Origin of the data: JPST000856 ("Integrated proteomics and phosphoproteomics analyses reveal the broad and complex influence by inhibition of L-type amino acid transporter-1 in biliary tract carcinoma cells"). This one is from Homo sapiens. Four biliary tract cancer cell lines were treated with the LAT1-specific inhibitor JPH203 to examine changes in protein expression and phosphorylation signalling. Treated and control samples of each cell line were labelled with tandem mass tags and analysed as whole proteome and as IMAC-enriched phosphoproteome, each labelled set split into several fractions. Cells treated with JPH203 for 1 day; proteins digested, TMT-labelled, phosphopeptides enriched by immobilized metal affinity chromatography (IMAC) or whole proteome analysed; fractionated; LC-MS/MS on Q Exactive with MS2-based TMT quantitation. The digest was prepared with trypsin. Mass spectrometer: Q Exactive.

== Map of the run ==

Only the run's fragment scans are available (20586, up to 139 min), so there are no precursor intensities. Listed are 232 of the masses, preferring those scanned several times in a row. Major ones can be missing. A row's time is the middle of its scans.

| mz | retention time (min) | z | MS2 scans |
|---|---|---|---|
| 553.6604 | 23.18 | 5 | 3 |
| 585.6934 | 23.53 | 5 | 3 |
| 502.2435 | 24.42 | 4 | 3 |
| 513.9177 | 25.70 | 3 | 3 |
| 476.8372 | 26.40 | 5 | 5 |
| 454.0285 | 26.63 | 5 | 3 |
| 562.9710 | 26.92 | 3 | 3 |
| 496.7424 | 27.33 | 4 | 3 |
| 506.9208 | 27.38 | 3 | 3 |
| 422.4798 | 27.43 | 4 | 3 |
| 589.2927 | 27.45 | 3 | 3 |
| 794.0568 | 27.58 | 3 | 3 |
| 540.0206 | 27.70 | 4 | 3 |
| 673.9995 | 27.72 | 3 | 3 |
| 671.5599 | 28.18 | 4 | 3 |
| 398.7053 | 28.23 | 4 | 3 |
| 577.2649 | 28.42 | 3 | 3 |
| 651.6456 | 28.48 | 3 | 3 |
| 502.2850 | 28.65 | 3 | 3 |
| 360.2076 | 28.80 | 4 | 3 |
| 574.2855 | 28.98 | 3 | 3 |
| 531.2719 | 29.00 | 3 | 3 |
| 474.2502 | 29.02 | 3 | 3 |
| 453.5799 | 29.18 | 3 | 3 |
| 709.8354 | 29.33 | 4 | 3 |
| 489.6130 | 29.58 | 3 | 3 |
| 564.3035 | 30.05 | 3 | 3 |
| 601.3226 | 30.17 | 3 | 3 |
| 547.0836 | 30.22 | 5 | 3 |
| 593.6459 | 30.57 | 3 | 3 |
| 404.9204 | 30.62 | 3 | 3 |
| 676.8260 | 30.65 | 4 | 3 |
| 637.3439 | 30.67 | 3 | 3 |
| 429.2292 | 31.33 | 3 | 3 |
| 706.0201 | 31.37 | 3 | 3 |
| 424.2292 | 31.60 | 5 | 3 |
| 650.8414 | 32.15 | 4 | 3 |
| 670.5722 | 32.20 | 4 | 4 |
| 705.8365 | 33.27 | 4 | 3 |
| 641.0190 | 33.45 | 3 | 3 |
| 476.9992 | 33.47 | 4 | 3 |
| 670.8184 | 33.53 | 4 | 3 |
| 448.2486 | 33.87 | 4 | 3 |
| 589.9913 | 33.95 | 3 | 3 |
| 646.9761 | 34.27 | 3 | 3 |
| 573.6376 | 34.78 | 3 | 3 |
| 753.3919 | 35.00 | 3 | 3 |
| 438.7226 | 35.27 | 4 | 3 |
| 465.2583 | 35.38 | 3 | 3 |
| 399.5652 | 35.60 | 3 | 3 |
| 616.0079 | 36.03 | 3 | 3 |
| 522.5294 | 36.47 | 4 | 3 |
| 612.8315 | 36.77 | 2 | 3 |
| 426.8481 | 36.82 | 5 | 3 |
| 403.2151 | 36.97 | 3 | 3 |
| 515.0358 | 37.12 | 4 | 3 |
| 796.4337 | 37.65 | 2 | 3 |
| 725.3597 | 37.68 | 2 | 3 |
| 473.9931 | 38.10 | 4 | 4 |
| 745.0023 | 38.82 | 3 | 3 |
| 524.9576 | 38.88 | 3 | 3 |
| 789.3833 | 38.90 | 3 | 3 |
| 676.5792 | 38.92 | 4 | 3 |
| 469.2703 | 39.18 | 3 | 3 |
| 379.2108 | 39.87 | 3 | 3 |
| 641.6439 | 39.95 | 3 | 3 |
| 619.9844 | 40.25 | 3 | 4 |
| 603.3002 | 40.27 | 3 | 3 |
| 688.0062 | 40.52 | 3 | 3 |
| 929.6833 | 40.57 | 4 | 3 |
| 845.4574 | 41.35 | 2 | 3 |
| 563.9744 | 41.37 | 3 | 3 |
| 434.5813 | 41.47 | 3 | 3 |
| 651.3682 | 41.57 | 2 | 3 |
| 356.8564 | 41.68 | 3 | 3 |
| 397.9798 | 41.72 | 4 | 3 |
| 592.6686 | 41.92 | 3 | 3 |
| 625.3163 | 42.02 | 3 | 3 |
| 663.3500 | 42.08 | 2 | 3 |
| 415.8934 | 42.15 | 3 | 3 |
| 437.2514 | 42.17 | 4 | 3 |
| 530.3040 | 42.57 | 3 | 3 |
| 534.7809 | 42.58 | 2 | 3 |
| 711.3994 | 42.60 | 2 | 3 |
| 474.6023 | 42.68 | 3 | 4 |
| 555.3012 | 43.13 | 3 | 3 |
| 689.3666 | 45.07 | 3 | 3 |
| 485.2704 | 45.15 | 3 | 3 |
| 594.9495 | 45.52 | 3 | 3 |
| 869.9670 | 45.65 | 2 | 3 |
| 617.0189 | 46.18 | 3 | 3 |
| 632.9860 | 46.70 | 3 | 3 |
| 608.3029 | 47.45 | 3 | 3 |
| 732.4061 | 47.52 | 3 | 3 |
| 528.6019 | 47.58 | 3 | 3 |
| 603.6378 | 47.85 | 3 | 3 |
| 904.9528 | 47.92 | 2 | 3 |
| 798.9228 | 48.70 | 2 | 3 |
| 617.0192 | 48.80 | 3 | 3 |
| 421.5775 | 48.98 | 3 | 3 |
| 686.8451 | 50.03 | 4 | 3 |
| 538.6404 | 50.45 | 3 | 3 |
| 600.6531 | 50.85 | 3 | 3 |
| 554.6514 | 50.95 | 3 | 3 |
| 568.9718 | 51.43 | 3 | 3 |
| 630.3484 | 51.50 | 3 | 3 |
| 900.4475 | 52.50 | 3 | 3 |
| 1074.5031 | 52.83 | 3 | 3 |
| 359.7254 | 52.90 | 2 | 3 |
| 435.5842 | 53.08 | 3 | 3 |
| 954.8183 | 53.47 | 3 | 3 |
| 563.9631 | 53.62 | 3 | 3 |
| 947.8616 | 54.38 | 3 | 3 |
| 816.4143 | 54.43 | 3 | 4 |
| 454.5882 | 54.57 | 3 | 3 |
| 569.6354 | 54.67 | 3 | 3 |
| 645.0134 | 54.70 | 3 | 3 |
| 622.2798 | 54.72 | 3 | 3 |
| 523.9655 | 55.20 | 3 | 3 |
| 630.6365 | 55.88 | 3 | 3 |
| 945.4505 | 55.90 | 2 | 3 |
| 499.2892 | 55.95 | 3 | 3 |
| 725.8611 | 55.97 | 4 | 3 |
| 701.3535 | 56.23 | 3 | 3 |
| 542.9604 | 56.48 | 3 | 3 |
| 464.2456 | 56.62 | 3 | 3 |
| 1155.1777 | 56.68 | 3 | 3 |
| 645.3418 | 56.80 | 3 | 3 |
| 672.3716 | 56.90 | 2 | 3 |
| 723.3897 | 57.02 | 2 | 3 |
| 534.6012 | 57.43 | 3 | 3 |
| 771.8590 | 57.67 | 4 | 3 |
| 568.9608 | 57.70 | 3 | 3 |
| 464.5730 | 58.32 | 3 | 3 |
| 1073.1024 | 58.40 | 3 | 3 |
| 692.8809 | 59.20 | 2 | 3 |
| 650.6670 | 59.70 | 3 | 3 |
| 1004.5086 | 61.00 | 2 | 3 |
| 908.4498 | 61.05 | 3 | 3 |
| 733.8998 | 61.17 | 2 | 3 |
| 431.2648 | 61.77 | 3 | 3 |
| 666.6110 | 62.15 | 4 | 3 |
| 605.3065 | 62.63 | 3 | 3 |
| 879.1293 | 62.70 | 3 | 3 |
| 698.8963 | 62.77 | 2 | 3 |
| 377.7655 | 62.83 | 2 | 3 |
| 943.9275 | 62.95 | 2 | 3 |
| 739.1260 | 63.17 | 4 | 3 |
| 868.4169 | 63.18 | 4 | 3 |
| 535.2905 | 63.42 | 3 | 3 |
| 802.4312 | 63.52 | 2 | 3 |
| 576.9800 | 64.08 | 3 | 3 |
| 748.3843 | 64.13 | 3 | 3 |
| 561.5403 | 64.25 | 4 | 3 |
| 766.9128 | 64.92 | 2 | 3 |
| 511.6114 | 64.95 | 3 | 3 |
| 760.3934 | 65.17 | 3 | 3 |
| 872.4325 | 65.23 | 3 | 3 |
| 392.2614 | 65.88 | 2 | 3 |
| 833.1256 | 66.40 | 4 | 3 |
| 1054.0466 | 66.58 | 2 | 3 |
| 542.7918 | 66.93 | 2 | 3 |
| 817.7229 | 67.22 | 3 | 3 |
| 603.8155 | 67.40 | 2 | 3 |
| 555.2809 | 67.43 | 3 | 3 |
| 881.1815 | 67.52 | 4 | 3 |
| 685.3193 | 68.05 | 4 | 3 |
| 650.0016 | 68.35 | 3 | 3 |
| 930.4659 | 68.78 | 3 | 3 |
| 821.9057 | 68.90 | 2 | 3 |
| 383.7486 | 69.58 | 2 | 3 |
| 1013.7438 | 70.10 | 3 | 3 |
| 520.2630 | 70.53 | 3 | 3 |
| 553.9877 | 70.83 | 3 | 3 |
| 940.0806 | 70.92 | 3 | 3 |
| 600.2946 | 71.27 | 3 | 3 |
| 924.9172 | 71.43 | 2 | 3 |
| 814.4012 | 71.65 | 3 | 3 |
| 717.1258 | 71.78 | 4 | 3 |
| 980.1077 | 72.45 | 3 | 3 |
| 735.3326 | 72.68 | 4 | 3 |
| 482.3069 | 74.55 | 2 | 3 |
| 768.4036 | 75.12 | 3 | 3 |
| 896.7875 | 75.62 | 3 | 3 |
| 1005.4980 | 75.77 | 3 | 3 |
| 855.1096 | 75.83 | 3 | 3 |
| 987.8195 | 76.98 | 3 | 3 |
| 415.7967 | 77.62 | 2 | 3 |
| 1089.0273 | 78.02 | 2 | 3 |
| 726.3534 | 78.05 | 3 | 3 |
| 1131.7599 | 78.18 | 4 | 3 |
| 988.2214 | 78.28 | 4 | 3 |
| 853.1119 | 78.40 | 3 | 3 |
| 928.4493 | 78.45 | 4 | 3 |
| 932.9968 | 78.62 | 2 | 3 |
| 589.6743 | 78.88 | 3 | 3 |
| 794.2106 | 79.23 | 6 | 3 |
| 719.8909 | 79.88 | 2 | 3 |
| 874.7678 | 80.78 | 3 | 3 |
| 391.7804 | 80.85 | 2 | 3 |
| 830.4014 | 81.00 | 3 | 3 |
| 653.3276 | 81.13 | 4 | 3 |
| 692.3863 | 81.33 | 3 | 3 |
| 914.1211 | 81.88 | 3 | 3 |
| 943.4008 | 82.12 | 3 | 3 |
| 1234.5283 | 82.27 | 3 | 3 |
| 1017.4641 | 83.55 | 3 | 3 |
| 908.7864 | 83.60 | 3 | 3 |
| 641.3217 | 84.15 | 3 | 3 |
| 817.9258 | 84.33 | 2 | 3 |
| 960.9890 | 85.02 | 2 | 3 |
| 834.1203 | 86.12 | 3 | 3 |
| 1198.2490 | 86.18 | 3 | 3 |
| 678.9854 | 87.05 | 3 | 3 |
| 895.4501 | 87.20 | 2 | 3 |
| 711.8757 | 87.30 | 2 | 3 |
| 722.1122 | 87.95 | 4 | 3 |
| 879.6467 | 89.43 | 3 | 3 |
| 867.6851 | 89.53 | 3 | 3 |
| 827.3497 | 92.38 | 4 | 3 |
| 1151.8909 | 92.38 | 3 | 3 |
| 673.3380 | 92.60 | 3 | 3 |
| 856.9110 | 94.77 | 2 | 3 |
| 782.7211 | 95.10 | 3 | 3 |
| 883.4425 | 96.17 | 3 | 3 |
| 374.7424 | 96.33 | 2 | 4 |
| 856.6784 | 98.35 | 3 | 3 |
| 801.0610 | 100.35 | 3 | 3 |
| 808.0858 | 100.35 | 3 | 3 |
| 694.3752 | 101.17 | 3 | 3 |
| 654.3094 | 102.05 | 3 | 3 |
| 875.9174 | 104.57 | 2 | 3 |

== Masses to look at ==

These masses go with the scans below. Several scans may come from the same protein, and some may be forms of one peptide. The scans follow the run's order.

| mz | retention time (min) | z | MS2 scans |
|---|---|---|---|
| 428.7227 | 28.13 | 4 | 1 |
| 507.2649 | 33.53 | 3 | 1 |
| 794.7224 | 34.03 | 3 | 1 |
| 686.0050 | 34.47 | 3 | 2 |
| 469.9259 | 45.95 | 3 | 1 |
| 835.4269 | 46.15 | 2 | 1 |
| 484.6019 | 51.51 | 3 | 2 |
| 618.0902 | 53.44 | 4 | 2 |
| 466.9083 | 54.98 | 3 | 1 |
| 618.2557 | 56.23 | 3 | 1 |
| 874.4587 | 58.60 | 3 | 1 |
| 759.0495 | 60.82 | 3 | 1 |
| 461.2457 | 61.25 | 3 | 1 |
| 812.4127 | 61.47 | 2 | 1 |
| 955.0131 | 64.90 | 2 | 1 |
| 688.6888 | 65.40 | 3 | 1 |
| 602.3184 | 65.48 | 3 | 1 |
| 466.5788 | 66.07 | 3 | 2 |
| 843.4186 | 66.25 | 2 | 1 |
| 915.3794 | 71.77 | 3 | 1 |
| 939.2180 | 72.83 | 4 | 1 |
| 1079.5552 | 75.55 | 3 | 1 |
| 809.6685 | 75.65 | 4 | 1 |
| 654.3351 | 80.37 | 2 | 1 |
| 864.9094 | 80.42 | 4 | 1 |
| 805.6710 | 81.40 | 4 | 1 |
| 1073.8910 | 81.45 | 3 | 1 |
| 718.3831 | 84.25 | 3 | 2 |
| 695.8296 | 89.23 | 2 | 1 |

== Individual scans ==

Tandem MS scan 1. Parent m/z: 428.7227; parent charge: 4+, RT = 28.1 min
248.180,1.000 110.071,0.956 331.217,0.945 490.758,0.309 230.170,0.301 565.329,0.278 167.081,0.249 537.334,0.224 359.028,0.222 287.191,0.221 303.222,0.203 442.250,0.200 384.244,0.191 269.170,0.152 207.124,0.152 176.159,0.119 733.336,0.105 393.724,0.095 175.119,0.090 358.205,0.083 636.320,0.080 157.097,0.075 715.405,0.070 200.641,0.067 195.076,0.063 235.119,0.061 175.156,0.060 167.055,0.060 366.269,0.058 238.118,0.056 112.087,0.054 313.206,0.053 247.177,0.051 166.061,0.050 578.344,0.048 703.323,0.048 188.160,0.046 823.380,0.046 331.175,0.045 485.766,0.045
Peak labels: no ion series assigned
Sequences that fit: not identified

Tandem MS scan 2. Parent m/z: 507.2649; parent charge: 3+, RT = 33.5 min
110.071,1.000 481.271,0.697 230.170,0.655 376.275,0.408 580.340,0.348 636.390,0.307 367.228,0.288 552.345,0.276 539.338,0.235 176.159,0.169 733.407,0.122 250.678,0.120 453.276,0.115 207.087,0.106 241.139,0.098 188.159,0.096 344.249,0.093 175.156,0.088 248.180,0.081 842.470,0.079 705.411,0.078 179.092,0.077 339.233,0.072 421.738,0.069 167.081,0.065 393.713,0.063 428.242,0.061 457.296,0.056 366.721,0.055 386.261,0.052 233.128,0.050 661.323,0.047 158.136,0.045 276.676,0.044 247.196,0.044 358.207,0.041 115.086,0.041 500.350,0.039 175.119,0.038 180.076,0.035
Peak labels: 376.275 is y1 +K[+229.1629], 539.338 is y2 +Y, 636.390 is y3 +P, 367.228 is b1 +[+229.1629]-H, 481.271 is b2 +N, 241.139 is b2(2+), 580.340 is b3 +V, 705.411 is y4-H3PO4, 842.470 is y5-H3PO4, 421.738 is y5-H3PO4(2+), 393.713 is b5-H3PO4(2+), 339.233 is a1, 453.276 is a2, 552.345 is a3, 110.071 is immonium H, 230.170 is intact tag
Sequences that fit:
  [+229.1629]-HNVHS[+79.9663]PYK[+229.1629], secure
Protein: Chromosome alignment-maintaining phosphoprotein 1 (CHAMP1, Q96JM3)

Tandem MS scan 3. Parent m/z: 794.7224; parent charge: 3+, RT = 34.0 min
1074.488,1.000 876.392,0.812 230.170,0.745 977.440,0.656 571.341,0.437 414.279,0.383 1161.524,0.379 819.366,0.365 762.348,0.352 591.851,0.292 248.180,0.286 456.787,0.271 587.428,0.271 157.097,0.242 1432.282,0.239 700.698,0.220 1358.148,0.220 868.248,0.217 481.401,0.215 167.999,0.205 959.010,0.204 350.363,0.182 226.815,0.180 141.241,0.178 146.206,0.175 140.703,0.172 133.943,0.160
Peak labels: 762.348 is y10, 819.366 is y11 +G, 876.392 is y12 +G, 977.440 is y13 +T, 1074.488 is y14 +P, 1161.524 is y15 +S, 587.428 is b1 +[+229.1629]-K[+229.1629], 456.787 is b5-H3PO4(2+), 230.170 is intact tag
Sequences that fit:
  [+229.1629]-K[+229.1629]QS[+79.9663]AGPNSPTGGGGGGGSGGTR, uncertain
  [+229.1629]-K[+229.1629]QSAGPNS[+79.9663]PTGGGGGGGSGGTR, outside chance
The site of the modification is ambiguous.
Protein: Zinc finger SWIM domain-containing protein 8 (ZSWIM8, A7E2V4)

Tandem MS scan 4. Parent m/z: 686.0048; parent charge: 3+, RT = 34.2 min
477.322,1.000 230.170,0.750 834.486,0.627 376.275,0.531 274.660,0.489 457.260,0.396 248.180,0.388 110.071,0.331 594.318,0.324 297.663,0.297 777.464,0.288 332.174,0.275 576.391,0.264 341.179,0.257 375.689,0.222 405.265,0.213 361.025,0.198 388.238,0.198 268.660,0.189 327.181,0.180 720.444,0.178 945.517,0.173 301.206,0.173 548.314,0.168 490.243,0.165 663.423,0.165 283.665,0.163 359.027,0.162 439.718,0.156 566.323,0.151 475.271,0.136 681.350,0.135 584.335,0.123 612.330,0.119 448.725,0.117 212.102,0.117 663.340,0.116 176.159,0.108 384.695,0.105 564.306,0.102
Peak labels: no ion series assigned
Sequences that fit: not identified

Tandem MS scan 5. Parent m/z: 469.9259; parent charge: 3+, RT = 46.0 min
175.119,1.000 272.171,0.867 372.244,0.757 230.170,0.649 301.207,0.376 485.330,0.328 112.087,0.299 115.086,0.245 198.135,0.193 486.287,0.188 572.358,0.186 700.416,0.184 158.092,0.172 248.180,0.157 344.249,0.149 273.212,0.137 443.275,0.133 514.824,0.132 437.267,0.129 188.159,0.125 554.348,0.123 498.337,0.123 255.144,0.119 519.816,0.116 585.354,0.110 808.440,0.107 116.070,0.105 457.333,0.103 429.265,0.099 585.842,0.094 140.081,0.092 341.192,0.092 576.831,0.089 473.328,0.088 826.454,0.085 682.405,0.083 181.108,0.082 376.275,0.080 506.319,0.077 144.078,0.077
Peak labels: 175.119 is y1 +R, 272.171 is y2 +P, 301.207 is b1 +[+229.1629]-A, 372.244 is b2 +A, 485.330 is b3 +I, 572.358 is b4 +S, 700.416 is b5 +Q, 158.092 is y1-NH3, 255.144 is y2-NH3, 341.192 is y3-H3PO4, 554.348 is b4-H2O, 682.405 is b5-H2O, 519.816 is b8-H3PO4(2+), 273.212 is a1, 344.249 is a2, 457.333 is a3, 437.267 is p-H3PO4(3+), 112.087 is immonium R-NH3, 230.170 is intact tag
Sequences that fit:
  [+229.1629]-AAISQLRS[+79.9663]PR, secure
Protein: Serine/threonine-protein kinase OSR1 (OXSR1, O95747)

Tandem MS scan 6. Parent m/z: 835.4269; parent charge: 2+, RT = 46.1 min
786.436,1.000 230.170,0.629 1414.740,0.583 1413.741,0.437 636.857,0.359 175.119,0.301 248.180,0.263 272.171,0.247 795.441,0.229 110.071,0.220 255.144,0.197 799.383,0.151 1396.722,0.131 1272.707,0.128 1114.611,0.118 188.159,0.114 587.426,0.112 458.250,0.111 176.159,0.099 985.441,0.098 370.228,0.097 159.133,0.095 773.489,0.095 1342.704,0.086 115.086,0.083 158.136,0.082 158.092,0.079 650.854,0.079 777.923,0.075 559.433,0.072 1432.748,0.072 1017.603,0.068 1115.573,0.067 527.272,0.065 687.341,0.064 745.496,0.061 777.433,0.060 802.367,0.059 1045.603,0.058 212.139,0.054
Peak labels: 175.119 is y1 +R, 272.171 is y2 +P, 458.250 is y3 +W, 587.426 is b1 +[+229.1629]-K[+229.1629], 773.489 is b3 +GE, 1045.603 is b6 +SGQ, 158.092 is y1-NH3, 255.144 is y2-NH3, 527.272 is y4-H3PO4, 799.383 is y7-H3PO4, 985.441 is y9-H3PO4, 650.854 is b8-H3PO4(2+), 559.433 is a1, 745.496 is a3, 1017.603 is a6, 786.436 is p-H3PO4(2+), 230.170 is intact tag
Sequences that fit:
  [+229.1629]-K[+229.1629]GESGQS[+79.9663]WPR, secure
Protein: Prostaglandin E synthase 3 (PTGES3, Q15185)

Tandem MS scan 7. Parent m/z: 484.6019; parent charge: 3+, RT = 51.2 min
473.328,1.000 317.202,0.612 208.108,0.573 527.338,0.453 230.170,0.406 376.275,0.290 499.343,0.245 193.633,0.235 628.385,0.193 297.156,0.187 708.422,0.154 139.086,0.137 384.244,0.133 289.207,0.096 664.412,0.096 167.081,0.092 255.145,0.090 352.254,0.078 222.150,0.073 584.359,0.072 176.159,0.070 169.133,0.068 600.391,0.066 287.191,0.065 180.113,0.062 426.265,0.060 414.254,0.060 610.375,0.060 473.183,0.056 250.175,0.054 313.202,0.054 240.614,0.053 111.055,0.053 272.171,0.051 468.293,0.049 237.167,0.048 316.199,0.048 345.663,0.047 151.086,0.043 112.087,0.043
Peak labels: 376.275 is y1 +K[+229.1629], 473.328 is y2 +P, 237.167 is y2(2+), 317.202 is b1 +[+229.1629]-S, 414.254 is b2 +P, 527.338 is b3 +I, 628.385 is b4 +T, 610.375 is b4-H2O, 289.207 is a1, 499.343 is a3, 600.391 is a4, 230.170 is intact tag
Sequences that fit:
  [+229.1629]-SPITSS[+79.9663]PPK[+229.1629], probable
  [+229.1629]-SPITS[+79.9663]SPPK[+229.1629], outside chance
The site of the modification is ambiguous.
Protein: Protein lin-52 homolog (LIN52, Q52LA3)

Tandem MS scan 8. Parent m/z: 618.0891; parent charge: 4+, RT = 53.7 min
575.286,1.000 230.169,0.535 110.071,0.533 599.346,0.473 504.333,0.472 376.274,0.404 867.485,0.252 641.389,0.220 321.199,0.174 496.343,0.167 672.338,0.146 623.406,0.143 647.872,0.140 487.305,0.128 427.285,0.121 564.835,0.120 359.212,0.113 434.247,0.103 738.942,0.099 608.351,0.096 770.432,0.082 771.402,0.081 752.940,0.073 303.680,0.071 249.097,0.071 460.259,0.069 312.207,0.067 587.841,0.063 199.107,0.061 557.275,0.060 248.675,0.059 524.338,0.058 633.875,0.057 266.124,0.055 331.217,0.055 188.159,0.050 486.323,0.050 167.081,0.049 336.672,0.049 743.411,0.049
Peak labels: 376.274 is y1 +K[+229.1629], 504.333 is y2 +Q, 641.389 is y3 +H, 321.199 is y3(2+), 770.432 is y4 +E, 867.485 is y5 +P, 434.247 is y5(2+), 587.841 is y8(2+) +PPL, 359.212 is b1 +[+229.1629]-E, 460.259 is b2 +T, 575.286 is b3 +D, 672.338 is b4 +P, 771.402 is b5 +V, 564.835 is b6(2+) +K[+229.1629], 486.323 is y2-H2O, 487.305 is y2-NH3, 557.275 is b3-H2O, 599.346 is b7-H3PO4(2+), 647.872 is b8-H3PO4(2+), 752.940 is b10-H3PO4(2+), 331.217 is a1, 743.411 is a5, 266.124 is internal HQ, 110.071 is immonium H, 230.169 is intact tag
Sequences that fit:
  [+229.1629]-ETDPVK[+229.1629]S[+79.9663]PPLPEHQK[+229.1629], secure
Protein: Chromosome alignment-maintaining phosphoprotein 1 (CHAMP1, Q96JM3)

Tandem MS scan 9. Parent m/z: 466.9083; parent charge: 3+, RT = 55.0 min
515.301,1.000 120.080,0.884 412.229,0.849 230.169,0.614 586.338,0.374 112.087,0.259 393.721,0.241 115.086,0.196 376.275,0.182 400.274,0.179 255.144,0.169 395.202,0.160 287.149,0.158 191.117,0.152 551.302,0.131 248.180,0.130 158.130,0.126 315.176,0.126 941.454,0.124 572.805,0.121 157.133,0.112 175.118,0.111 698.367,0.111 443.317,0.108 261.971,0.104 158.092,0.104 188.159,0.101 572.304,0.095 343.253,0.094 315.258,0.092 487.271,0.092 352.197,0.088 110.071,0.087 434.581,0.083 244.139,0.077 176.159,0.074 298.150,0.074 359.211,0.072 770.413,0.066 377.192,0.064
Peak labels: 175.118 is y1 +R, 343.253 is b1 +[+229.1629]-L, 400.274 is b2 +G, 515.301 is b3 +D, 586.338 is b4 +A, 158.092 is y1-NH3, 244.139 is y2-H3PO4, 315.176 is y3-H3PO4, 412.229 is y4-H3PO4, 393.721 is y7-H3PO4(2+), 315.258 is a1, 112.087 is immonium R-NH3, 120.080 is immonium F, 230.169 is intact tag
Sequences that fit:
  [+229.1629]-LGDAFRPAS[+79.9663]R, secure
Protein: Protein Shroom1 (SHROOM1, Q2M3G4)

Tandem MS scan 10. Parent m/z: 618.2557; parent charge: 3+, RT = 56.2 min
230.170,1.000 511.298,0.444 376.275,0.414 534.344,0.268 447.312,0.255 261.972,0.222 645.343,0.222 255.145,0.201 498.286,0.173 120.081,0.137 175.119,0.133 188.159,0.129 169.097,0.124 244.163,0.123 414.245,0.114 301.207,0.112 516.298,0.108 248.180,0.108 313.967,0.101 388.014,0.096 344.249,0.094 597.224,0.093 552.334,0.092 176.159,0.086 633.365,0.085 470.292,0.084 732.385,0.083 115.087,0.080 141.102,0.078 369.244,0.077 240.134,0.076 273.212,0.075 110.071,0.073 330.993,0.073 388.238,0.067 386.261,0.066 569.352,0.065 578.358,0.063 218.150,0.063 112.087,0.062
Peak labels: 175.119 is y1 +R, 516.298 is y4 +FPP, 255.145 is y2-NH3, 498.286 is y4-H2O, 112.087 is immonium R-NH3, 120.081 is immonium F
Sequences that fit:
  [+42.0106]-AAAPPS[+79.9663]Y[+79.9663]C[+57.0215]FVAFPPR, outside chance
Protein: Secernin-1 (SCRN1, Q12765), if the peptide is right

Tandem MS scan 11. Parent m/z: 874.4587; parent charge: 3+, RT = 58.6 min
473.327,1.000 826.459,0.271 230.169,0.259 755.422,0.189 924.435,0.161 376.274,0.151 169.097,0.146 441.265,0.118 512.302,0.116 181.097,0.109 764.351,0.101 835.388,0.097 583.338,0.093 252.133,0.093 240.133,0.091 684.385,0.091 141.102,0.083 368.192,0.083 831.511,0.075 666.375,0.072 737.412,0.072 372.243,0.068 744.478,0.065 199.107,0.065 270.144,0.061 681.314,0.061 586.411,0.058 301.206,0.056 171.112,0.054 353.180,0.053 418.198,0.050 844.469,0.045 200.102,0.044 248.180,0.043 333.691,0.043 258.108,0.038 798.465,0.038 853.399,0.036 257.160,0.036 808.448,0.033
Peak labels: 376.274 is y1 +K[+229.1629], 473.327 is y2 +P, 586.411 is y3 +I, 744.478 is y5 +GT, 831.511 is y6 +S, 301.206 is b1 +[+229.1629]-A, 372.243 is b2 +A, 681.314 is b5 +S[+79.9663]AA, 853.399 is b7 +TA, 924.435 is b8 +A, 441.265 is b3-H3PO4, 512.302 is b4-H3PO4, 583.338 is b5-H3PO4, 684.385 is b6-H3PO4, 764.351 is b6-H2O, 755.422 is b7-H3PO4, 835.388 is b7-H2O, 826.459 is b8-H3PO4, 141.102 is internal AP-CO, 169.097 is internal AP, 171.112 is internal PT-CO, 181.097 is internal PT-H2O, 199.107 is internal PT, 200.102 is internal AQ, 240.133 is internal AAP, 252.133 is internal APT-H2O, 258.108 is internal QE, 270.144 is internal APT, 368.192 is internal PAAQ, 230.169 is intact tag
Sequences that fit:
  [+229.1629]-AAS[+79.9663]AATAAPTATPAAQESGTIPK[+229.1629], secure
Protein: Alkyldihydroxyacetonephosphate synthase, peroxisomal (AGPS, O00116)

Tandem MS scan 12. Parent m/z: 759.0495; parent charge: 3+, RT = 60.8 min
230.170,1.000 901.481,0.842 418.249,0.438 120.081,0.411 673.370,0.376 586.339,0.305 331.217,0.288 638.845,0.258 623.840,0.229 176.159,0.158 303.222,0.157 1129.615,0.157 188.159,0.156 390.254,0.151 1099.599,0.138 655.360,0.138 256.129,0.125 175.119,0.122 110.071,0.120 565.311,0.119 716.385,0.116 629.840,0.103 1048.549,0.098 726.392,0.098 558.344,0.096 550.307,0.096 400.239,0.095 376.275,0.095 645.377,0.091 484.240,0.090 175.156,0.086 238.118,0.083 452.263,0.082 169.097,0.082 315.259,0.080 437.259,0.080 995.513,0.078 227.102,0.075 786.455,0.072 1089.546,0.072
Peak labels: 175.119 is y1 +R, 331.217 is b1 +[+229.1629]-T, 418.249 is b2 +S, 586.339 is b4 +PA, 673.370 is b5 +S, 786.455 is b6 +L, 901.481 is b7 +D, 1048.549 is b8 +F, 452.263 is y6-H3PO4(2+), 1129.615 is y8-H3PO4, 565.311 is y8-H3PO4(2+), 638.845 is y9-H3PO4(2+), 400.239 is b2-H2O, 655.360 is b5-H2O, 303.222 is a1, 390.254 is a2, 558.344 is a4, 645.377 is a5, 726.392 is p-H3PO4(3+), 169.097 is internal PA, 227.102 is internal PE, 238.118 is internal SPA-H2O, 256.129 is internal SPA, 484.240 is internal PASLD, 120.081 is immonium F, 230.170 is intact tag
Sequences that fit:
  [+229.1629]-TSPASLDFPES[+79.9663]QK[+229.1629]SSR, uncertain
  [+229.1629]-TSPASLDFPESQK[+229.1629]SS[+79.9663]R, outside chance
  [+229.1629]-TSPASLDFPESQK[+229.1629]S[+79.9663]SR, outside chance
The site of the modification is ambiguous.
Protein: Chromosome alignment-maintaining phosphoprotein 1 (CHAMP1, Q96JM3)

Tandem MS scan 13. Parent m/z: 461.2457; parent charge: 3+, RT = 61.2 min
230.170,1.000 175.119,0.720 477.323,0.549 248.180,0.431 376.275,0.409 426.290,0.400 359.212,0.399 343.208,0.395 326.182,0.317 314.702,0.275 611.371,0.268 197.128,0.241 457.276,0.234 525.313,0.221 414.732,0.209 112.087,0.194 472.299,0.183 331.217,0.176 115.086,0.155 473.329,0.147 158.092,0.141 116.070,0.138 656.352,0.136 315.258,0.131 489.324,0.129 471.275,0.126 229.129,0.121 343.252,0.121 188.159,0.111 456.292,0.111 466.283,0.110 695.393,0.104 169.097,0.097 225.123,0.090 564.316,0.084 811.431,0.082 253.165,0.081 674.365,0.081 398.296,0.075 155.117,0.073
Peak labels: 175.119 is y1 +R, 343.208 is y3 +PA, 456.292 is y4 +L, 359.212 is b1 +[+229.1629]-E, 472.299 is b2 +L, 314.702 is b3(2+) +R, 158.092 is y1-NH3, 229.129 is y2-NH3, 326.182 is y3-NH3, 525.313 is y5-H3PO4, 656.352 is y6-H3PO4, 611.371 is b3-NH3, 414.732 is b5-H3PO4(2+), 471.275 is b6-H3PO4(2+), 331.217 is a1, 169.097 is internal PA, 112.087 is immonium R-NH3, 230.170 is intact tag
Sequences that fit:
  [+229.1629]-ELRMS[+79.9663]LPAR, secure
Protein: Protein Shroom1 (SHROOM1, Q2M3G4)

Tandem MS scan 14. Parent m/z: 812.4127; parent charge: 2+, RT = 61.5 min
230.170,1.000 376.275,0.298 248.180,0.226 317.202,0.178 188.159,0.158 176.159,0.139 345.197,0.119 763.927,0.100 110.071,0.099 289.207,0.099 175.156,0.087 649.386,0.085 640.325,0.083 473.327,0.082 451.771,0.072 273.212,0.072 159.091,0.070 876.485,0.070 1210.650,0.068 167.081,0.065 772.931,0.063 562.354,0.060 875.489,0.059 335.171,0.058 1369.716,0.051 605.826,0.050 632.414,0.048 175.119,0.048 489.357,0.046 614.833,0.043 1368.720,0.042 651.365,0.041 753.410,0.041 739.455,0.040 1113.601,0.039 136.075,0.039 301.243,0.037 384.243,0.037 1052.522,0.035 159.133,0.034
Peak labels: 376.275 is y1 +K[+229.1629], 562.354 is y2 +W, 649.386 is y3 +S, 875.489 is y5 +PE, 317.202 is b1 +[+229.1629]-S, 651.365 is b5-H3PO4, 289.207 is a1, 159.091 is immonium W, 230.170 is intact tag
Sequences that fit:
  [+229.1629]-SPPAS[+79.9663]PESWK[+229.1629], secure
Protein: Chromosome alignment-maintaining phosphoprotein 1 (CHAMP1, Q96JM3)

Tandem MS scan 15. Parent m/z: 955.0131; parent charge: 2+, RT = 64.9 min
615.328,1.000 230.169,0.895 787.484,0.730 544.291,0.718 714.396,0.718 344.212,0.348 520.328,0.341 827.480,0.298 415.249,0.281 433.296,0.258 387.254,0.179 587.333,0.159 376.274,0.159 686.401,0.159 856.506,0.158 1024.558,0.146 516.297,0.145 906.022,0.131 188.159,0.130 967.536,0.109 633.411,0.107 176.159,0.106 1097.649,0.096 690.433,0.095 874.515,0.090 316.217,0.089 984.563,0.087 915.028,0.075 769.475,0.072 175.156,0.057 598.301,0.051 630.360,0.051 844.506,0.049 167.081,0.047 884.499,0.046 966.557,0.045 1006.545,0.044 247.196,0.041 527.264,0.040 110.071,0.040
Peak labels: 376.274 is y1 +K[+229.1629], 433.296 is y2 +G, 520.328 is y3 +S, 633.411 is y4 +L, 690.433 is y5 +G, 787.484 is y6 +P, 344.212 is b1 +[+229.1629]-N, 415.249 is b2 +A, 544.291 is b3 +E, 615.328 is b4 +A, 714.396 is b5 +V, 827.480 is b6 +L, 769.475 is y6-H2O, 856.506 is y7-H3PO4, 984.563 is y8-H3PO4, 1097.649 is y9-H3PO4, 527.264 is b3-NH3, 598.301 is b4-NH3, 1024.558 is b8-H3PO4, 316.217 is a1, 387.254 is a2, 516.297 is a3, 587.333 is a4, 686.401 is a5, 906.022 is p-H3PO4(2+), 230.169 is intact tag
Sequences that fit:
  [+229.1629]-NAEAVLQS[+79.9663]PGLSGK[+229.1629], secure
Protein: Protein flightless-1 homolog (FLII, Q13045)

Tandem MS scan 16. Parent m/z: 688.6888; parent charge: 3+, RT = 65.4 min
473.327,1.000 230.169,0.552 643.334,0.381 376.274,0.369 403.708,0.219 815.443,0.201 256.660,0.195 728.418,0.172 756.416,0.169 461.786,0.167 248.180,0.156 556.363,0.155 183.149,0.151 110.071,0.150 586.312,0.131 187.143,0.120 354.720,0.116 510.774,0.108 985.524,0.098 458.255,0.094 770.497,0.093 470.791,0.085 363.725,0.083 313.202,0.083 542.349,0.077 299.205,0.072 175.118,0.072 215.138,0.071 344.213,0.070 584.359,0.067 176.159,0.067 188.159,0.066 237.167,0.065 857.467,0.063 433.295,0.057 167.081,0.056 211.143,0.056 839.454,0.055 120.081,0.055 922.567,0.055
Peak labels: 376.274 is y1 +K[+229.1629], 473.327 is y2 +P, 237.167 is y2(2+), 542.349 is y3-H3PO4, 728.418 is y5-H3PO4, 815.443 is y6-H3PO4, 256.660 is b3-H3PO4(2+), 313.202 is b4-H3PO4(2+), 363.725 is b5-H3PO4(2+), 403.708 is b5-H2O(2+), 470.791 is b7-H3PO4(2+), 510.774 is b7-H2O(2+), 187.143 is internal LT-CO, 215.138 is internal LT, 230.169 is intact tag
Sequences that fit:
  [+229.1629]-RGS[+79.9663]LTLTISGES[+79.9663]PK[+229.1629], probable
Protein: Protein FAM83H (FAM83H, Q6ZRV2)

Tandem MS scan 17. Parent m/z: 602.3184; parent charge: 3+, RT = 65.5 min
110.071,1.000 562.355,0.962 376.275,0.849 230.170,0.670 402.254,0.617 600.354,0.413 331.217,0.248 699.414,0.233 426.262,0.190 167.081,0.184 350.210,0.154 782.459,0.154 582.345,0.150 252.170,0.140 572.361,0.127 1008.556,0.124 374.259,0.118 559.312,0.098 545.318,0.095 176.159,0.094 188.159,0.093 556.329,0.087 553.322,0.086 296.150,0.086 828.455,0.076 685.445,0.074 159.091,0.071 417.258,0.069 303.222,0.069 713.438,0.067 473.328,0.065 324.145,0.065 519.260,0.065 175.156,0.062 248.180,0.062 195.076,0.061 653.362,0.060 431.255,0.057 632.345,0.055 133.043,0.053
Peak labels: 376.275 is y1 +K[+229.1629], 562.355 is y2 +W, 699.414 is y3 +H, 350.210 is y3(2+), 828.455 is y4 +E, 331.217 is b1 +[+229.1629]-T, 402.254 is b2 +A, 600.354 is b4 +PT, 713.438 is b5 +L, 653.362 is y9-H3PO4(2+), 582.345 is b4-H2O, 782.459 is b6-H3PO4, 1008.556 is b8-H3PO4, 303.222 is a1, 374.259 is a2, 572.361 is a4, 685.445 is a5, 296.150 is internal HW-CO, 324.145 is internal HW, 110.071 is immonium H, 159.091 is immonium W, 230.170 is intact tag
Sequences that fit:
  [+229.1629]-TAPTLS[+79.9663]PEHWK[+229.1629], secure
Protein: Chromosome alignment-maintaining phosphoprotein 1 (CHAMP1, Q96JM3)

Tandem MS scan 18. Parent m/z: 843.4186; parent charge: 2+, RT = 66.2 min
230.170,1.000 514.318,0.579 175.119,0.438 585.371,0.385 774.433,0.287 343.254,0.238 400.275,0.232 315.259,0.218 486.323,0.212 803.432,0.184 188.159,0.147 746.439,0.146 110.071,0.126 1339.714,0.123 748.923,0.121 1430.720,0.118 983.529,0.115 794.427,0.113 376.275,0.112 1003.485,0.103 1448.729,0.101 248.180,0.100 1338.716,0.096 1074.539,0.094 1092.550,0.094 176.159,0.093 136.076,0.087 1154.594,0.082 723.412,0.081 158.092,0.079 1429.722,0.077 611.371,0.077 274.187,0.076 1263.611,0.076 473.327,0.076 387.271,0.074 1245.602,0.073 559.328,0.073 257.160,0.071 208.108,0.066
Peak labels: 175.119 is y1 +R, 274.187 is y2 +V, 387.271 is y3 +L, 585.371 is y5 +PT, 343.254 is b1 +[+229.1629]-L, 400.275 is b2 +G, 514.318 is b3 +N, 611.371 is b4 +P, 774.433 is b5 +Y, 158.092 is y1-NH3, 257.160 is y2-NH3, 1074.539 is y9-H3PO4, 1245.602 is y11-H3PO4, 1003.485 is b7-H3PO4, 315.259 is a1, 486.323 is a3, 746.439 is a5, 794.427 is p-H3PO4(2+), 136.076 is immonium Y, 230.170 is intact tag
Sequences that fit:
  [+229.1629]-LGNPYC[+57.0215]S[+79.9663]PTLVR, secure
Protein: SH2 domain-containing protein 5 (SH2D5, Q6ZV89)

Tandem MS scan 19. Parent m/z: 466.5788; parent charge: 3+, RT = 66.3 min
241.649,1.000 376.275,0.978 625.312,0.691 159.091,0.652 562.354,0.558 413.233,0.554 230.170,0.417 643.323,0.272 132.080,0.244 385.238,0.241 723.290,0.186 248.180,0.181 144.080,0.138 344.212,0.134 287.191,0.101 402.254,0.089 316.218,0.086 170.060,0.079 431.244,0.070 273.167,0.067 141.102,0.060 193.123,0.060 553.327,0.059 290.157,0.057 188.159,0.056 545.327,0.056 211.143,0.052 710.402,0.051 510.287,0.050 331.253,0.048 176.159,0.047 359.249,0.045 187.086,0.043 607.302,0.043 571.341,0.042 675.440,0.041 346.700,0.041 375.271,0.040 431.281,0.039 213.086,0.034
Peak labels: 376.275 is y1 +K[+229.1629], 562.354 is y2 +W, 675.440 is y3 +L, 287.191 is b1 +[+229.1629]-G, 344.212 is b2 +G, 723.290 is b5 +S[+79.9663]PD, 359.249 is y1-NH3, 545.327 is y2-NH3, 273.167 is y2-NH3(2+), 413.233 is b3-H3PO4, 510.287 is b4-H3PO4, 625.312 is b5-H3PO4, 316.218 is a2, 213.086 is internal PD, 159.091 is immonium W, 230.170 is intact tag
Sequences that fit:
  [+229.1629]-GGS[+79.9663]PDLWK[+229.1629], secure
Protein: Chromosome alignment-maintaining phosphoprotein 1 (CHAMP1, Q96JM3)

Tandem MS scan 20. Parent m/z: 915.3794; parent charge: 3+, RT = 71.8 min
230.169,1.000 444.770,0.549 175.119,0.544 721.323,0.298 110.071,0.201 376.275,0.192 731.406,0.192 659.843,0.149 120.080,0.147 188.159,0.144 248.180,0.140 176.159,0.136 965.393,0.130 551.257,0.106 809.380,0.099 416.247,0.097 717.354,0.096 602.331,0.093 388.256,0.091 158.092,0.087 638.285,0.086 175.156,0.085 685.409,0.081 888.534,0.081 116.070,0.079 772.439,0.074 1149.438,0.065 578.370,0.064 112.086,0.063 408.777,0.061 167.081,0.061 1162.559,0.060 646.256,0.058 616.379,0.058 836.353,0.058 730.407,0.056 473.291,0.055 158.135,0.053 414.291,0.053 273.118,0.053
Peak labels: 175.119 is y1 +R, 551.257 is y4 +NFD, 638.285 is y5 +S, 416.247 is b1 +[+229.1629]-W, 888.534 is b3 +K[+229.1629]D, 444.770 is b3(2+), 602.331 is b5(2+) +WE, 659.843 is b6(2+) +D, 717.354 is b7(2+) +D, 158.092 is y1-NH3, 273.118 is y2-NH3, 721.323 is y6-CH4SO, 836.353 is y7-CH4SO, 965.393 is y8-CH4SO, 809.380 is b9-H3PO4(2+), 388.256 is a1, 112.086 is immonium R-NH3, 120.080 is immonium F, 230.169 is intact tag
Sequences that fit:
  [+229.1629]-WK[+229.1629]DWEDDS[+79.9663]DEDM[+15.9949]SNFDR, probable
Protein: Prostaglandin E synthase 3 (PTGES3, Q15185)

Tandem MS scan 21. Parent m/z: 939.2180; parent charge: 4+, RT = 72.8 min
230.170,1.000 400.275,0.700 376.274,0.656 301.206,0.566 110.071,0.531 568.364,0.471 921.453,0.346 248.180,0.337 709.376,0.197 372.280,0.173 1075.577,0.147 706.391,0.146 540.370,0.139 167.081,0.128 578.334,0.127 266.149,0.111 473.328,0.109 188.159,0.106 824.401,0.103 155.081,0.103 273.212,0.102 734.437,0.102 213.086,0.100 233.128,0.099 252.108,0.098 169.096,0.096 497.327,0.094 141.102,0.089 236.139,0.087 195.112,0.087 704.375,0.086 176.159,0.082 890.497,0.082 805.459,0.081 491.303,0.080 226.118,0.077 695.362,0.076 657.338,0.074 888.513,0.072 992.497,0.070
Peak labels: 376.274 is y1 +K[+229.1629], 491.303 is y2 +D, 578.334 is y3 +S, 709.376 is y4 +M, 824.401 is y5 +D, 921.453 is y6 +P, 992.497 is y7 +A, 1075.577 is y19(2+), 301.206 is b1 +[+229.1629]-A, 400.275 is b2 +V, 497.327 is b3 +P, 568.364 is b4 +A, 734.437 is b6-H3PO4, 888.513 is b8-H3PO4, 273.212 is a1, 372.280 is a2, 540.370 is a4, 141.102 is internal PA-CO, 155.081 is internal PG, 169.096 is internal PA, 195.112 is internal PP, 213.086 is internal PD, 252.108 is internal HN, 266.149 is internal PAP, 110.071 is immonium H, 230.170 is intact tag
Sequences that fit:
  [+229.1629]-AVPAPS[+79.9663]PGPTHNS[+79.9663]PELGRPPAAGVLAPDMSDK[+229.1629] with an M+2 precursor, favoured
  [+229.1629]-AVPAPS[+79.9663]PGPT[+79.9663]HNSPELGRPPAAGVLAPDMSDK[+229.1629] with an M+2 precursor, outside chance
The site of the modification is ambiguous.
Protein: Protein FAM83H (FAM83H, Q6ZRV2)

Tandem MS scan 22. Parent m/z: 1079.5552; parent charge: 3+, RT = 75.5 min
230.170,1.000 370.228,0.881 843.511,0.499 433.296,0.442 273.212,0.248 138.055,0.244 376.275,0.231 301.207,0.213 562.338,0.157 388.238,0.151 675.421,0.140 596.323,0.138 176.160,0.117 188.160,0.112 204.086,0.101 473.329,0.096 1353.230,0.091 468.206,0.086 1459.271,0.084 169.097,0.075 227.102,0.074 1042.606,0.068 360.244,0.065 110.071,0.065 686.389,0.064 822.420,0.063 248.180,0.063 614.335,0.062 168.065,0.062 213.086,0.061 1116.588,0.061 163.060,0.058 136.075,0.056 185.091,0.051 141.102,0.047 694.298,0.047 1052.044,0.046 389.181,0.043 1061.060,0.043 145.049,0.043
Peak labels: 376.275 is y1 +K[+229.1629], 433.296 is y2 +G, 562.338 is y3 +E, 675.421 is y4 +L, 843.511 is y6 +PA, 1042.606 is y8 +AQ, 301.207 is b1 +[+229.1629]-A, 468.206 is b2 +S[+79.9663], 694.298 is b4 +PE, 370.228 is b2-H3PO4, 596.323 is b4-H3PO4, 822.420 is b6-H3PO4, 273.212 is a1, 141.102 is internal PA-CO, 169.097 is internal PA, 227.102 is internal PE, 389.181 is internal PYQ, 136.075 is immonium Y, 230.170 is intact tag
Sequences that fit:
  [+229.1629]-AS[+79.9663]PEPELQLRPYQM[+15.9949]EVAQPALEGK[+229.1629] with an M+1 precursor, probable
Protein: Interferon-induced helicase C domain-containing protein 1 (IFIH1, Q9BYX4)

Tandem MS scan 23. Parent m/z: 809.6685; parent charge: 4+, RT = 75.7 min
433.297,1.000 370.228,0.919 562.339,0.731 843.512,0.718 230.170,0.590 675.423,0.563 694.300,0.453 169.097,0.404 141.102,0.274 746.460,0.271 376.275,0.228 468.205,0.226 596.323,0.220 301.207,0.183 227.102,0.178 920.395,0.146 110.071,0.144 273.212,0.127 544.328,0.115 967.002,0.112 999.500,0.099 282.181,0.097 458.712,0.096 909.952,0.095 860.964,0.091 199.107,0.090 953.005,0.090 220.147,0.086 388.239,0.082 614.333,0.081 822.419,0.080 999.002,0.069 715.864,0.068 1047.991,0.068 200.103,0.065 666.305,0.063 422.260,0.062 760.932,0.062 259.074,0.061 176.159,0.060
Peak labels: 376.275 is y1 +K[+229.1629], 433.297 is y2 +G, 562.339 is y3 +E, 675.423 is y4 +L, 746.460 is y5 +A, 843.512 is y6 +P, 422.260 is y6(2+), 301.207 is b1 +[+229.1629]-A, 468.205 is b2 +S[+79.9663], 694.300 is b4 +PE, 920.395 is b6 +PE, 715.864 is b10(2+), 909.952 is b13(2+) +PYQ, 1047.991 is b15(2+) +M[+15.9949]E, 544.328 is y3-H2O, 370.228 is b2-H3PO4, 596.323 is b4-H3PO4, 822.419 is b6-H3PO4, 860.964 is b13-H3PO4(2+), 999.002 is b15-H3PO4(2+), 273.212 is a1, 666.305 is a4, 141.102 is internal PA-CO, 169.097 is internal PA, 199.107 is internal PE-CO, 200.103 is internal AQ, 227.102 is internal PE, 282.181 is internal PAL, 230.170 is intact tag, 999.500 is b15-H3PO4(2+)+i
Sequences that fit:
  [+229.1629]-AS[+79.9663]PEPELQLRPYQM[+15.9949]EVAQPALEGK[+229.1629], secure
Protein: Interferon-induced helicase C domain-containing protein 1 (IFIH1, Q9BYX4)

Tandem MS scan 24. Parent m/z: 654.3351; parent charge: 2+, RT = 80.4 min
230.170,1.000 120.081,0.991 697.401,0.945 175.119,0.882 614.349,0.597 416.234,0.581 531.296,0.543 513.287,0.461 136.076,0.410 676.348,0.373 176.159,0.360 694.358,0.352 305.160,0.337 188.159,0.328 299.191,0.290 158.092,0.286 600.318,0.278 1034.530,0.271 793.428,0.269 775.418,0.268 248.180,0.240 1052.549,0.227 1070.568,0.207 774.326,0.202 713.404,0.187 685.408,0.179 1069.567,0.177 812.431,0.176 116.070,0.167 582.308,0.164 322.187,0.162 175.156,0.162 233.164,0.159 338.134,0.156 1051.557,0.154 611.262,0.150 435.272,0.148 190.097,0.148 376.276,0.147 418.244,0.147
Peak labels: 175.119 is y1 +R, 322.187 is y2 +F, 435.272 is y3 +L, 697.401 is y5 +YV, 812.431 is y6 +D, 611.262 is b3 +[+229.1629]-S[+79.9663]VD, 774.326 is b4 +Y, 158.092 is y1-NH3, 305.160 is y2-NH3, 418.244 is y3-NH3, 513.287 is b3-H3PO4, 676.348 is b4-H3PO4, 775.418 is b5-H3PO4, 120.081 is immonium F, 136.076 is immonium Y, 230.170 is intact tag
Sequences that fit:
  [+229.1629]-S[+79.9663]VDYVLFR, secure
Protein: Protein ENTREP3 (ENTREP3, P81408)

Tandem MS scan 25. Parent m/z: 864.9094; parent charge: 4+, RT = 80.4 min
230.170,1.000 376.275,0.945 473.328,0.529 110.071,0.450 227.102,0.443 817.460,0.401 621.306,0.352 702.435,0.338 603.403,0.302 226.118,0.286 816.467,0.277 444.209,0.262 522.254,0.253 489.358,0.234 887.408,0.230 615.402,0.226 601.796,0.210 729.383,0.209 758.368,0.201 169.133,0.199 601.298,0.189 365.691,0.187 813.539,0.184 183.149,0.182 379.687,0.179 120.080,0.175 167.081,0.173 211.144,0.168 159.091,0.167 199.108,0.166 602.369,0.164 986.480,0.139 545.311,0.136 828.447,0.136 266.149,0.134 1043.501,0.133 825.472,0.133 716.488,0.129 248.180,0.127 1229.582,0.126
Peak labels: 376.275 is y1 +K[+229.1629], 489.358 is y2 +L, 621.306 is b3 +[+229.1629]-FED, 758.368 is b4 +H, 379.687 is b4(2+), 887.408 is b5 +E, 444.209 is b5(2+), 986.480 is b6 +V, 1043.501 is b7 +G, 522.254 is b7(2+), 1229.582 is b8 +W, 615.402 is y4-H3PO4, 702.435 is y5-H3PO4, 817.460 is y6-H3PO4, 183.149 is internal LP-CO, 199.108 is internal PE-CO, 211.144 is internal LP, 226.118 is internal QP, 227.102 is internal PE, 110.071 is immonium H, 120.080 is immonium F, 159.091 is immonium W, 230.170 is intact tag
Sequences that fit:
  [+229.1629]-FEDHEVGWLPETQPQGSM[+15.9949]NLDSGS[+79.9663]LK[+229.1629] with an M+1 precursor, favoured
  [+229.1629]-FEDHEVGWLPETQPQGSM[+15.9949]NLDS[+79.9663]GSLK[+229.1629] with an M+1 precursor, outside chance
The site of the modification is ambiguous.
Protein: Protein Shroom1 (SHROOM1, Q2M3G4)

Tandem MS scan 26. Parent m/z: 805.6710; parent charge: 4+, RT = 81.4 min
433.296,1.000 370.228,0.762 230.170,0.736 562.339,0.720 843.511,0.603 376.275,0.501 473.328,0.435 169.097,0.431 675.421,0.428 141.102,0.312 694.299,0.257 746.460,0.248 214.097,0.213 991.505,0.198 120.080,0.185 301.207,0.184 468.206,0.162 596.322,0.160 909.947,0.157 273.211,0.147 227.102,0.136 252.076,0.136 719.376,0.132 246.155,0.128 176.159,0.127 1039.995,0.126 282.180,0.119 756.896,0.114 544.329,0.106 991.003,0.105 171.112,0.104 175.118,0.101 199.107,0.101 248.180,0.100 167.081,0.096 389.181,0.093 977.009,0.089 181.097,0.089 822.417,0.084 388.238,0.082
Relative to scan 23, the neutral mass is about 15.99 Da lighter. The peaks in common include that scan's b4, b13(2+), y1, y2, y3, y4, y5 and y6. Shifted by that mass, divided by the ion's charge: that scan's b15(2+) to 1039.995.
Peak labels: 376.275 is y1 +K[+229.1629], 433.296 is y2 +G, 562.339 is y3 +E, 675.421 is y4 +L, 746.460 is y5 +A, 843.511 is y6 +P, 301.207 is b1 +[+229.1629]-A, 468.206 is b2 +S[+79.9663], 694.299 is b4 +PE, 909.947 is b13(2+), 1039.995 is b15(2+) +ME, 544.329 is y3-H2O, 756.896 is y12-NH3(2+), 370.228 is b2-H3PO4, 596.322 is b4-H3PO4, 822.417 is b6-H3PO4, 991.003 is b15-H3PO4(2+), 273.211 is a1, 141.102 is internal PA-CO, 169.097 is internal PA, 171.112 is internal VA, 199.107 is internal PE-CO, 227.102 is internal PE, 282.180 is internal PAL, 389.181 is internal PYQ, 230.170 is intact tag, 991.505 is b15-H3PO4(2+)+i
Sequences that fit:
  [+229.1629]-AS[+79.9663]PEPELQLRPYQMEVAQPALEGK[+229.1629], secure
Protein: Interferon-induced helicase C domain-containing protein 1 (IFIH1, Q9BYX4)

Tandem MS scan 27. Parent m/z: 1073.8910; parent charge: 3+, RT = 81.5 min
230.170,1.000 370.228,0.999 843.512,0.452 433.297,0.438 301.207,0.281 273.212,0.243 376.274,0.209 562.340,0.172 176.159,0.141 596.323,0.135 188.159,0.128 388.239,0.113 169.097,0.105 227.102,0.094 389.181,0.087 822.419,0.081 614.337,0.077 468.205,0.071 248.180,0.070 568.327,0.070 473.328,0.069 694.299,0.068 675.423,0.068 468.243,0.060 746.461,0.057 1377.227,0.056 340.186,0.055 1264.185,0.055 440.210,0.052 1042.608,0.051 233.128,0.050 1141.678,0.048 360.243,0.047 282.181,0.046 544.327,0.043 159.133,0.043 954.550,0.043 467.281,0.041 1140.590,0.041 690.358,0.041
Same neutral mass as scan 26, in a different charge state and at about the same time. Shared peaks include scan 26's b2, b4, y1, y2, y3, y4, y5 and y6.
Peak labels: 376.274 is y1 +K[+229.1629], 433.297 is y2 +G, 562.340 is y3 +E, 675.423 is y4 +L, 746.461 is y5 +A, 843.512 is y6 +P, 1042.608 is y8 +AQ, 1141.678 is y9 +V, 301.207 is b1 +[+229.1629]-A, 468.205 is b2 +S[+79.9663], 694.299 is b4 +PE, 544.327 is y3-H2O, 954.550 is y7-NH3, 370.228 is b2-H3PO4, 467.281 is b3-H3PO4, 596.323 is b4-H3PO4, 822.419 is b6-H3PO4, 273.212 is a1, 440.210 is a2, 169.097 is internal PA, 227.102 is internal PE, 282.181 is internal PAL, 340.186 is internal PEL, 389.181 is internal PYQ, 468.243 is internal PELQ, 230.170 is intact tag
Sequences that fit:
  [+229.1629]-AS[+79.9663]PEPELQLRPYQMEVAQPALEGK[+229.1629], secure
Protein: Interferon-induced helicase C domain-containing protein 1 (IFIH1, Q9BYX4)

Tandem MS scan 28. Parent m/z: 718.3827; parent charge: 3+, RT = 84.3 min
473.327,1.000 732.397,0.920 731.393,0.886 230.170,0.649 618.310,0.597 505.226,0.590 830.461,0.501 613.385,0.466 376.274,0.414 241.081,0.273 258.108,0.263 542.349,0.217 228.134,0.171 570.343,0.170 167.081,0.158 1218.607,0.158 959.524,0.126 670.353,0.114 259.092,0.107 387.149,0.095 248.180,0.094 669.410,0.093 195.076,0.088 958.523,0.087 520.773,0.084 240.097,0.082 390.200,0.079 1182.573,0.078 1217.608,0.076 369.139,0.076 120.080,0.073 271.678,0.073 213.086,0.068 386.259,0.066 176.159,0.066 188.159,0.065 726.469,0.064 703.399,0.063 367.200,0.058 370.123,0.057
Peak labels: 376.274 is y1 +K[+229.1629], 473.327 is y2 +P, 390.200 is b1 +[+229.1629]-C[+57.0215], 505.226 is b2 +D, 618.310 is b3 +I, 731.393 is b4 +L, 830.461 is b5 +V, 958.523 is b6 +Q, 542.349 is y3-H3PO4, 271.678 is y3-H3PO4(2+), 613.385 is y4-H3PO4, 726.469 is y5-H3PO4, 703.399 is a4, 228.134 is internal VQ, 240.097 is internal QE-H2O, 241.081 is internal EE-H2O, 258.108 is internal QE, 259.092 is internal EE, 369.139 is internal QEE-H2O, 387.149 is internal QEE, 230.170 is intact tag
Sequences that fit:
  [+229.1629]-C[+57.0215]DILVQEELLAS[+79.9663]PK[+229.1629], secure
Protein: Chromosome alignment-maintaining phosphoprotein 1 (CHAMP1, Q96JM3)

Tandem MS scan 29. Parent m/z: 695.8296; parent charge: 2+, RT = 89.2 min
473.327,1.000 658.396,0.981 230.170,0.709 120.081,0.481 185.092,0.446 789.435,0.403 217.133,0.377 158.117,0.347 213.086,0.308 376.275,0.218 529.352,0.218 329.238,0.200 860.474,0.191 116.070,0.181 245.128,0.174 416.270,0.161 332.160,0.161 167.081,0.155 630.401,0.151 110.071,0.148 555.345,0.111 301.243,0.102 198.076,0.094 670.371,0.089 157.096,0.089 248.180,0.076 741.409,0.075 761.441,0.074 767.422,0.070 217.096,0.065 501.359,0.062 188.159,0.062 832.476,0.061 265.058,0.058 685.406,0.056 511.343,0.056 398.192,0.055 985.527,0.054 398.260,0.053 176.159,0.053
Peak labels: 116.070 is y1 +P, 329.238 is b1 +[+229.1629]-V, 416.270 is b2 +S, 529.352 is b3 +L, 658.396 is b4 +E, 789.435 is b5 +M, 860.474 is b6 +A, 185.092 is y2-H3PO4, 265.058 is y2-H2O, 332.160 is y3-H3PO4, 398.260 is b2-H2O, 511.343 is b3-H2O, 301.243 is a1, 501.359 is a3, 630.401 is a4, 761.441 is a5, 832.476 is a6, 120.081 is immonium F, 230.170 is intact tag
Sequences that fit:
  [+229.1629]-VSLEMATFS[+79.9663]P, secure
Protein: Zinc finger SWIM domain-containing protein 8 (ZSWIM8, A7E2V4)

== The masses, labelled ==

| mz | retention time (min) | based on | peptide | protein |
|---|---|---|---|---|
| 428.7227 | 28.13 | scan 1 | unknown | - |
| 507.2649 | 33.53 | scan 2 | [+229.1629]-HNVHS[+79.9663]PYK[+229.1629] | CHAMP1 |
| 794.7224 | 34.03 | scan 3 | [+229.1629]-K[+229.1629]QS[+79.9663]AGPNSPTGGGGGGGSGGTR (site uncertain) | ZSWIM8 |
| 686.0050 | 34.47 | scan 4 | unknown | - |
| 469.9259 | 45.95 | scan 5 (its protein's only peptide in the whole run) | [+229.1629]-AAISQLRS[+79.9663]PR | OXSR1 (rests on one peptide) |
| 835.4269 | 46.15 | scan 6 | [+229.1629]-K[+229.1629]GESGQS[+79.9663]WPR | PTGES3 |
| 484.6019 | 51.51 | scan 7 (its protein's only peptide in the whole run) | [+229.1629]-SPITSS[+79.9663]PPK[+229.1629] (site uncertain) | LIN52 (rests on one peptide) |
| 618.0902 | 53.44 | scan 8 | [+229.1629]-ETDPVK[+229.1629]S[+79.9663]PPLPEHQK[+229.1629] | CHAMP1 |
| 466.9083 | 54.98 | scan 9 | [+229.1629]-LGDAFRPAS[+79.9663]R | SHROOM1 |
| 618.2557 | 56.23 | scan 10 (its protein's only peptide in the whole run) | [+42.0106]-AAAPPS[+79.9663]Y[+79.9663]C[+57.0215]FVAFPPR (only a guess) | SCRN1, if the peptide is right (rests on one peptide) |
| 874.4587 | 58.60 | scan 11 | [+229.1629]-AAS[+79.9663]AATAAPTATPAAQESGTIPK[+229.1629] | AGPS |
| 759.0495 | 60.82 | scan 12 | [+229.1629]-TSPASLDFPES[+79.9663]QK[+229.1629]SSR (site uncertain) | CHAMP1 |
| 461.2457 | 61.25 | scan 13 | [+229.1629]-ELRMS[+79.9663]LPAR | SHROOM1 |
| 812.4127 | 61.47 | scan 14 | [+229.1629]-SPPAS[+79.9663]PESWK[+229.1629] | CHAMP1 |
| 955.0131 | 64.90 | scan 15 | [+229.1629]-NAEAVLQS[+79.9663]PGLSGK[+229.1629] | FLII |
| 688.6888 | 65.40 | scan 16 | [+229.1629]-RGS[+79.9663]LTLTISGES[+79.9663]PK[+229.1629] | FAM83H |
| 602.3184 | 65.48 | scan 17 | [+229.1629]-TAPTLS[+79.9663]PEHWK[+229.1629] | CHAMP1 |
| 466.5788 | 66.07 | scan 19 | [+229.1629]-GGS[+79.9663]PDLWK[+229.1629] | CHAMP1 |
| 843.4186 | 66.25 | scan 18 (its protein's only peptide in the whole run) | [+229.1629]-LGNPYC[+57.0215]S[+79.9663]PTLVR | SH2D5 (rests on one peptide) |
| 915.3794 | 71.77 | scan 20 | [+229.1629]-WK[+229.1629]DWEDDS[+79.9663]DEDM[+15.9949]SNFDR | PTGES3 |
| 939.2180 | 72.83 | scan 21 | [+229.1629]-AVPAPS[+79.9663]PGPTHNS[+79.9663]PELGRPPAAGVLAPDMSDK[+229.1629] with an M+2 precursor (site uncertain) | FAM83H |
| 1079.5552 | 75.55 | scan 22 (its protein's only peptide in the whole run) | [+229.1629]-AS[+79.9663]PEPELQLRPYQM[+15.9949]EVAQPALEGK[+229.1629] with an M+1 precursor | IFIH1 (rests on one peptide) |
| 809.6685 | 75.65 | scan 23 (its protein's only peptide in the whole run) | [+229.1629]-AS[+79.9663]PEPELQLRPYQM[+15.9949]EVAQPALEGK[+229.1629] | IFIH1 (rests on one peptide) |
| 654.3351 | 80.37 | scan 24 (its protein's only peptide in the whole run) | [+229.1629]-S[+79.9663]VDYVLFR | ENTREP3 (rests on one peptide) |
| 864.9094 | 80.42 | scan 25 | [+229.1629]-FEDHEVGWLPETQPQGSM[+15.9949]NLDSGS[+79.9663]LK[+229.1629] with an M+1 precursor (site uncertain) | SHROOM1 |
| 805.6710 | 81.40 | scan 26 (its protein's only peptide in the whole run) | [+229.1629]-AS[+79.9663]PEPELQLRPYQMEVAQPALEGK[+229.1629] | IFIH1 (rests on one peptide) |
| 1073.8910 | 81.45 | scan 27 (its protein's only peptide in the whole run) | [+229.1629]-AS[+79.9663]PEPELQLRPYQMEVAQPALEGK[+229.1629] | IFIH1 (rests on one peptide) |
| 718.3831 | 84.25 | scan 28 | [+229.1629]-C[+57.0215]DILVQEELLAS[+79.9663]PK[+229.1629] | CHAMP1 |
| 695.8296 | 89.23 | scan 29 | [+229.1629]-VSLEMATFS[+79.9663]P | ZSWIM8 |

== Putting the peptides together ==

- Scans 2, 8, 12, 14, 17, 19 and 28: 7 peptides of Chromosome alignment-maintaining phosphoprotein 1 (CHAMP1, Q96JM3). These scans cover residues 102-116, 382-391, 400-410, 458-481, 592-605 and 732-739 of its 812 residues.
- Scans 3 and 29: 2 peptides of Zinc finger SWIM domain-containing protein 8 (ZSWIM8, A7E2V4). These scans cover residues 46-67 and 1828-1837 of its 1837 residues.
- Scans 6 and 20: 2 peptides of Prostaglandin E synthase 3 (PTGES3, Q15185). These scans cover residues 79-88 and 106-122 of its 160 residues.
- Scans 9, 13 and 25: 3 peptides of Protein Shroom1 (SHROOM1, Q2M3G4). These scans cover residues 162-170 and 268-303 of its 852 residues.
- Scans 16 and 21: 2 peptides of Protein FAM83H (FAM83H, Q6ZRV2). These scans cover residues 934-947 and 1056-1087 of its 1179 residues.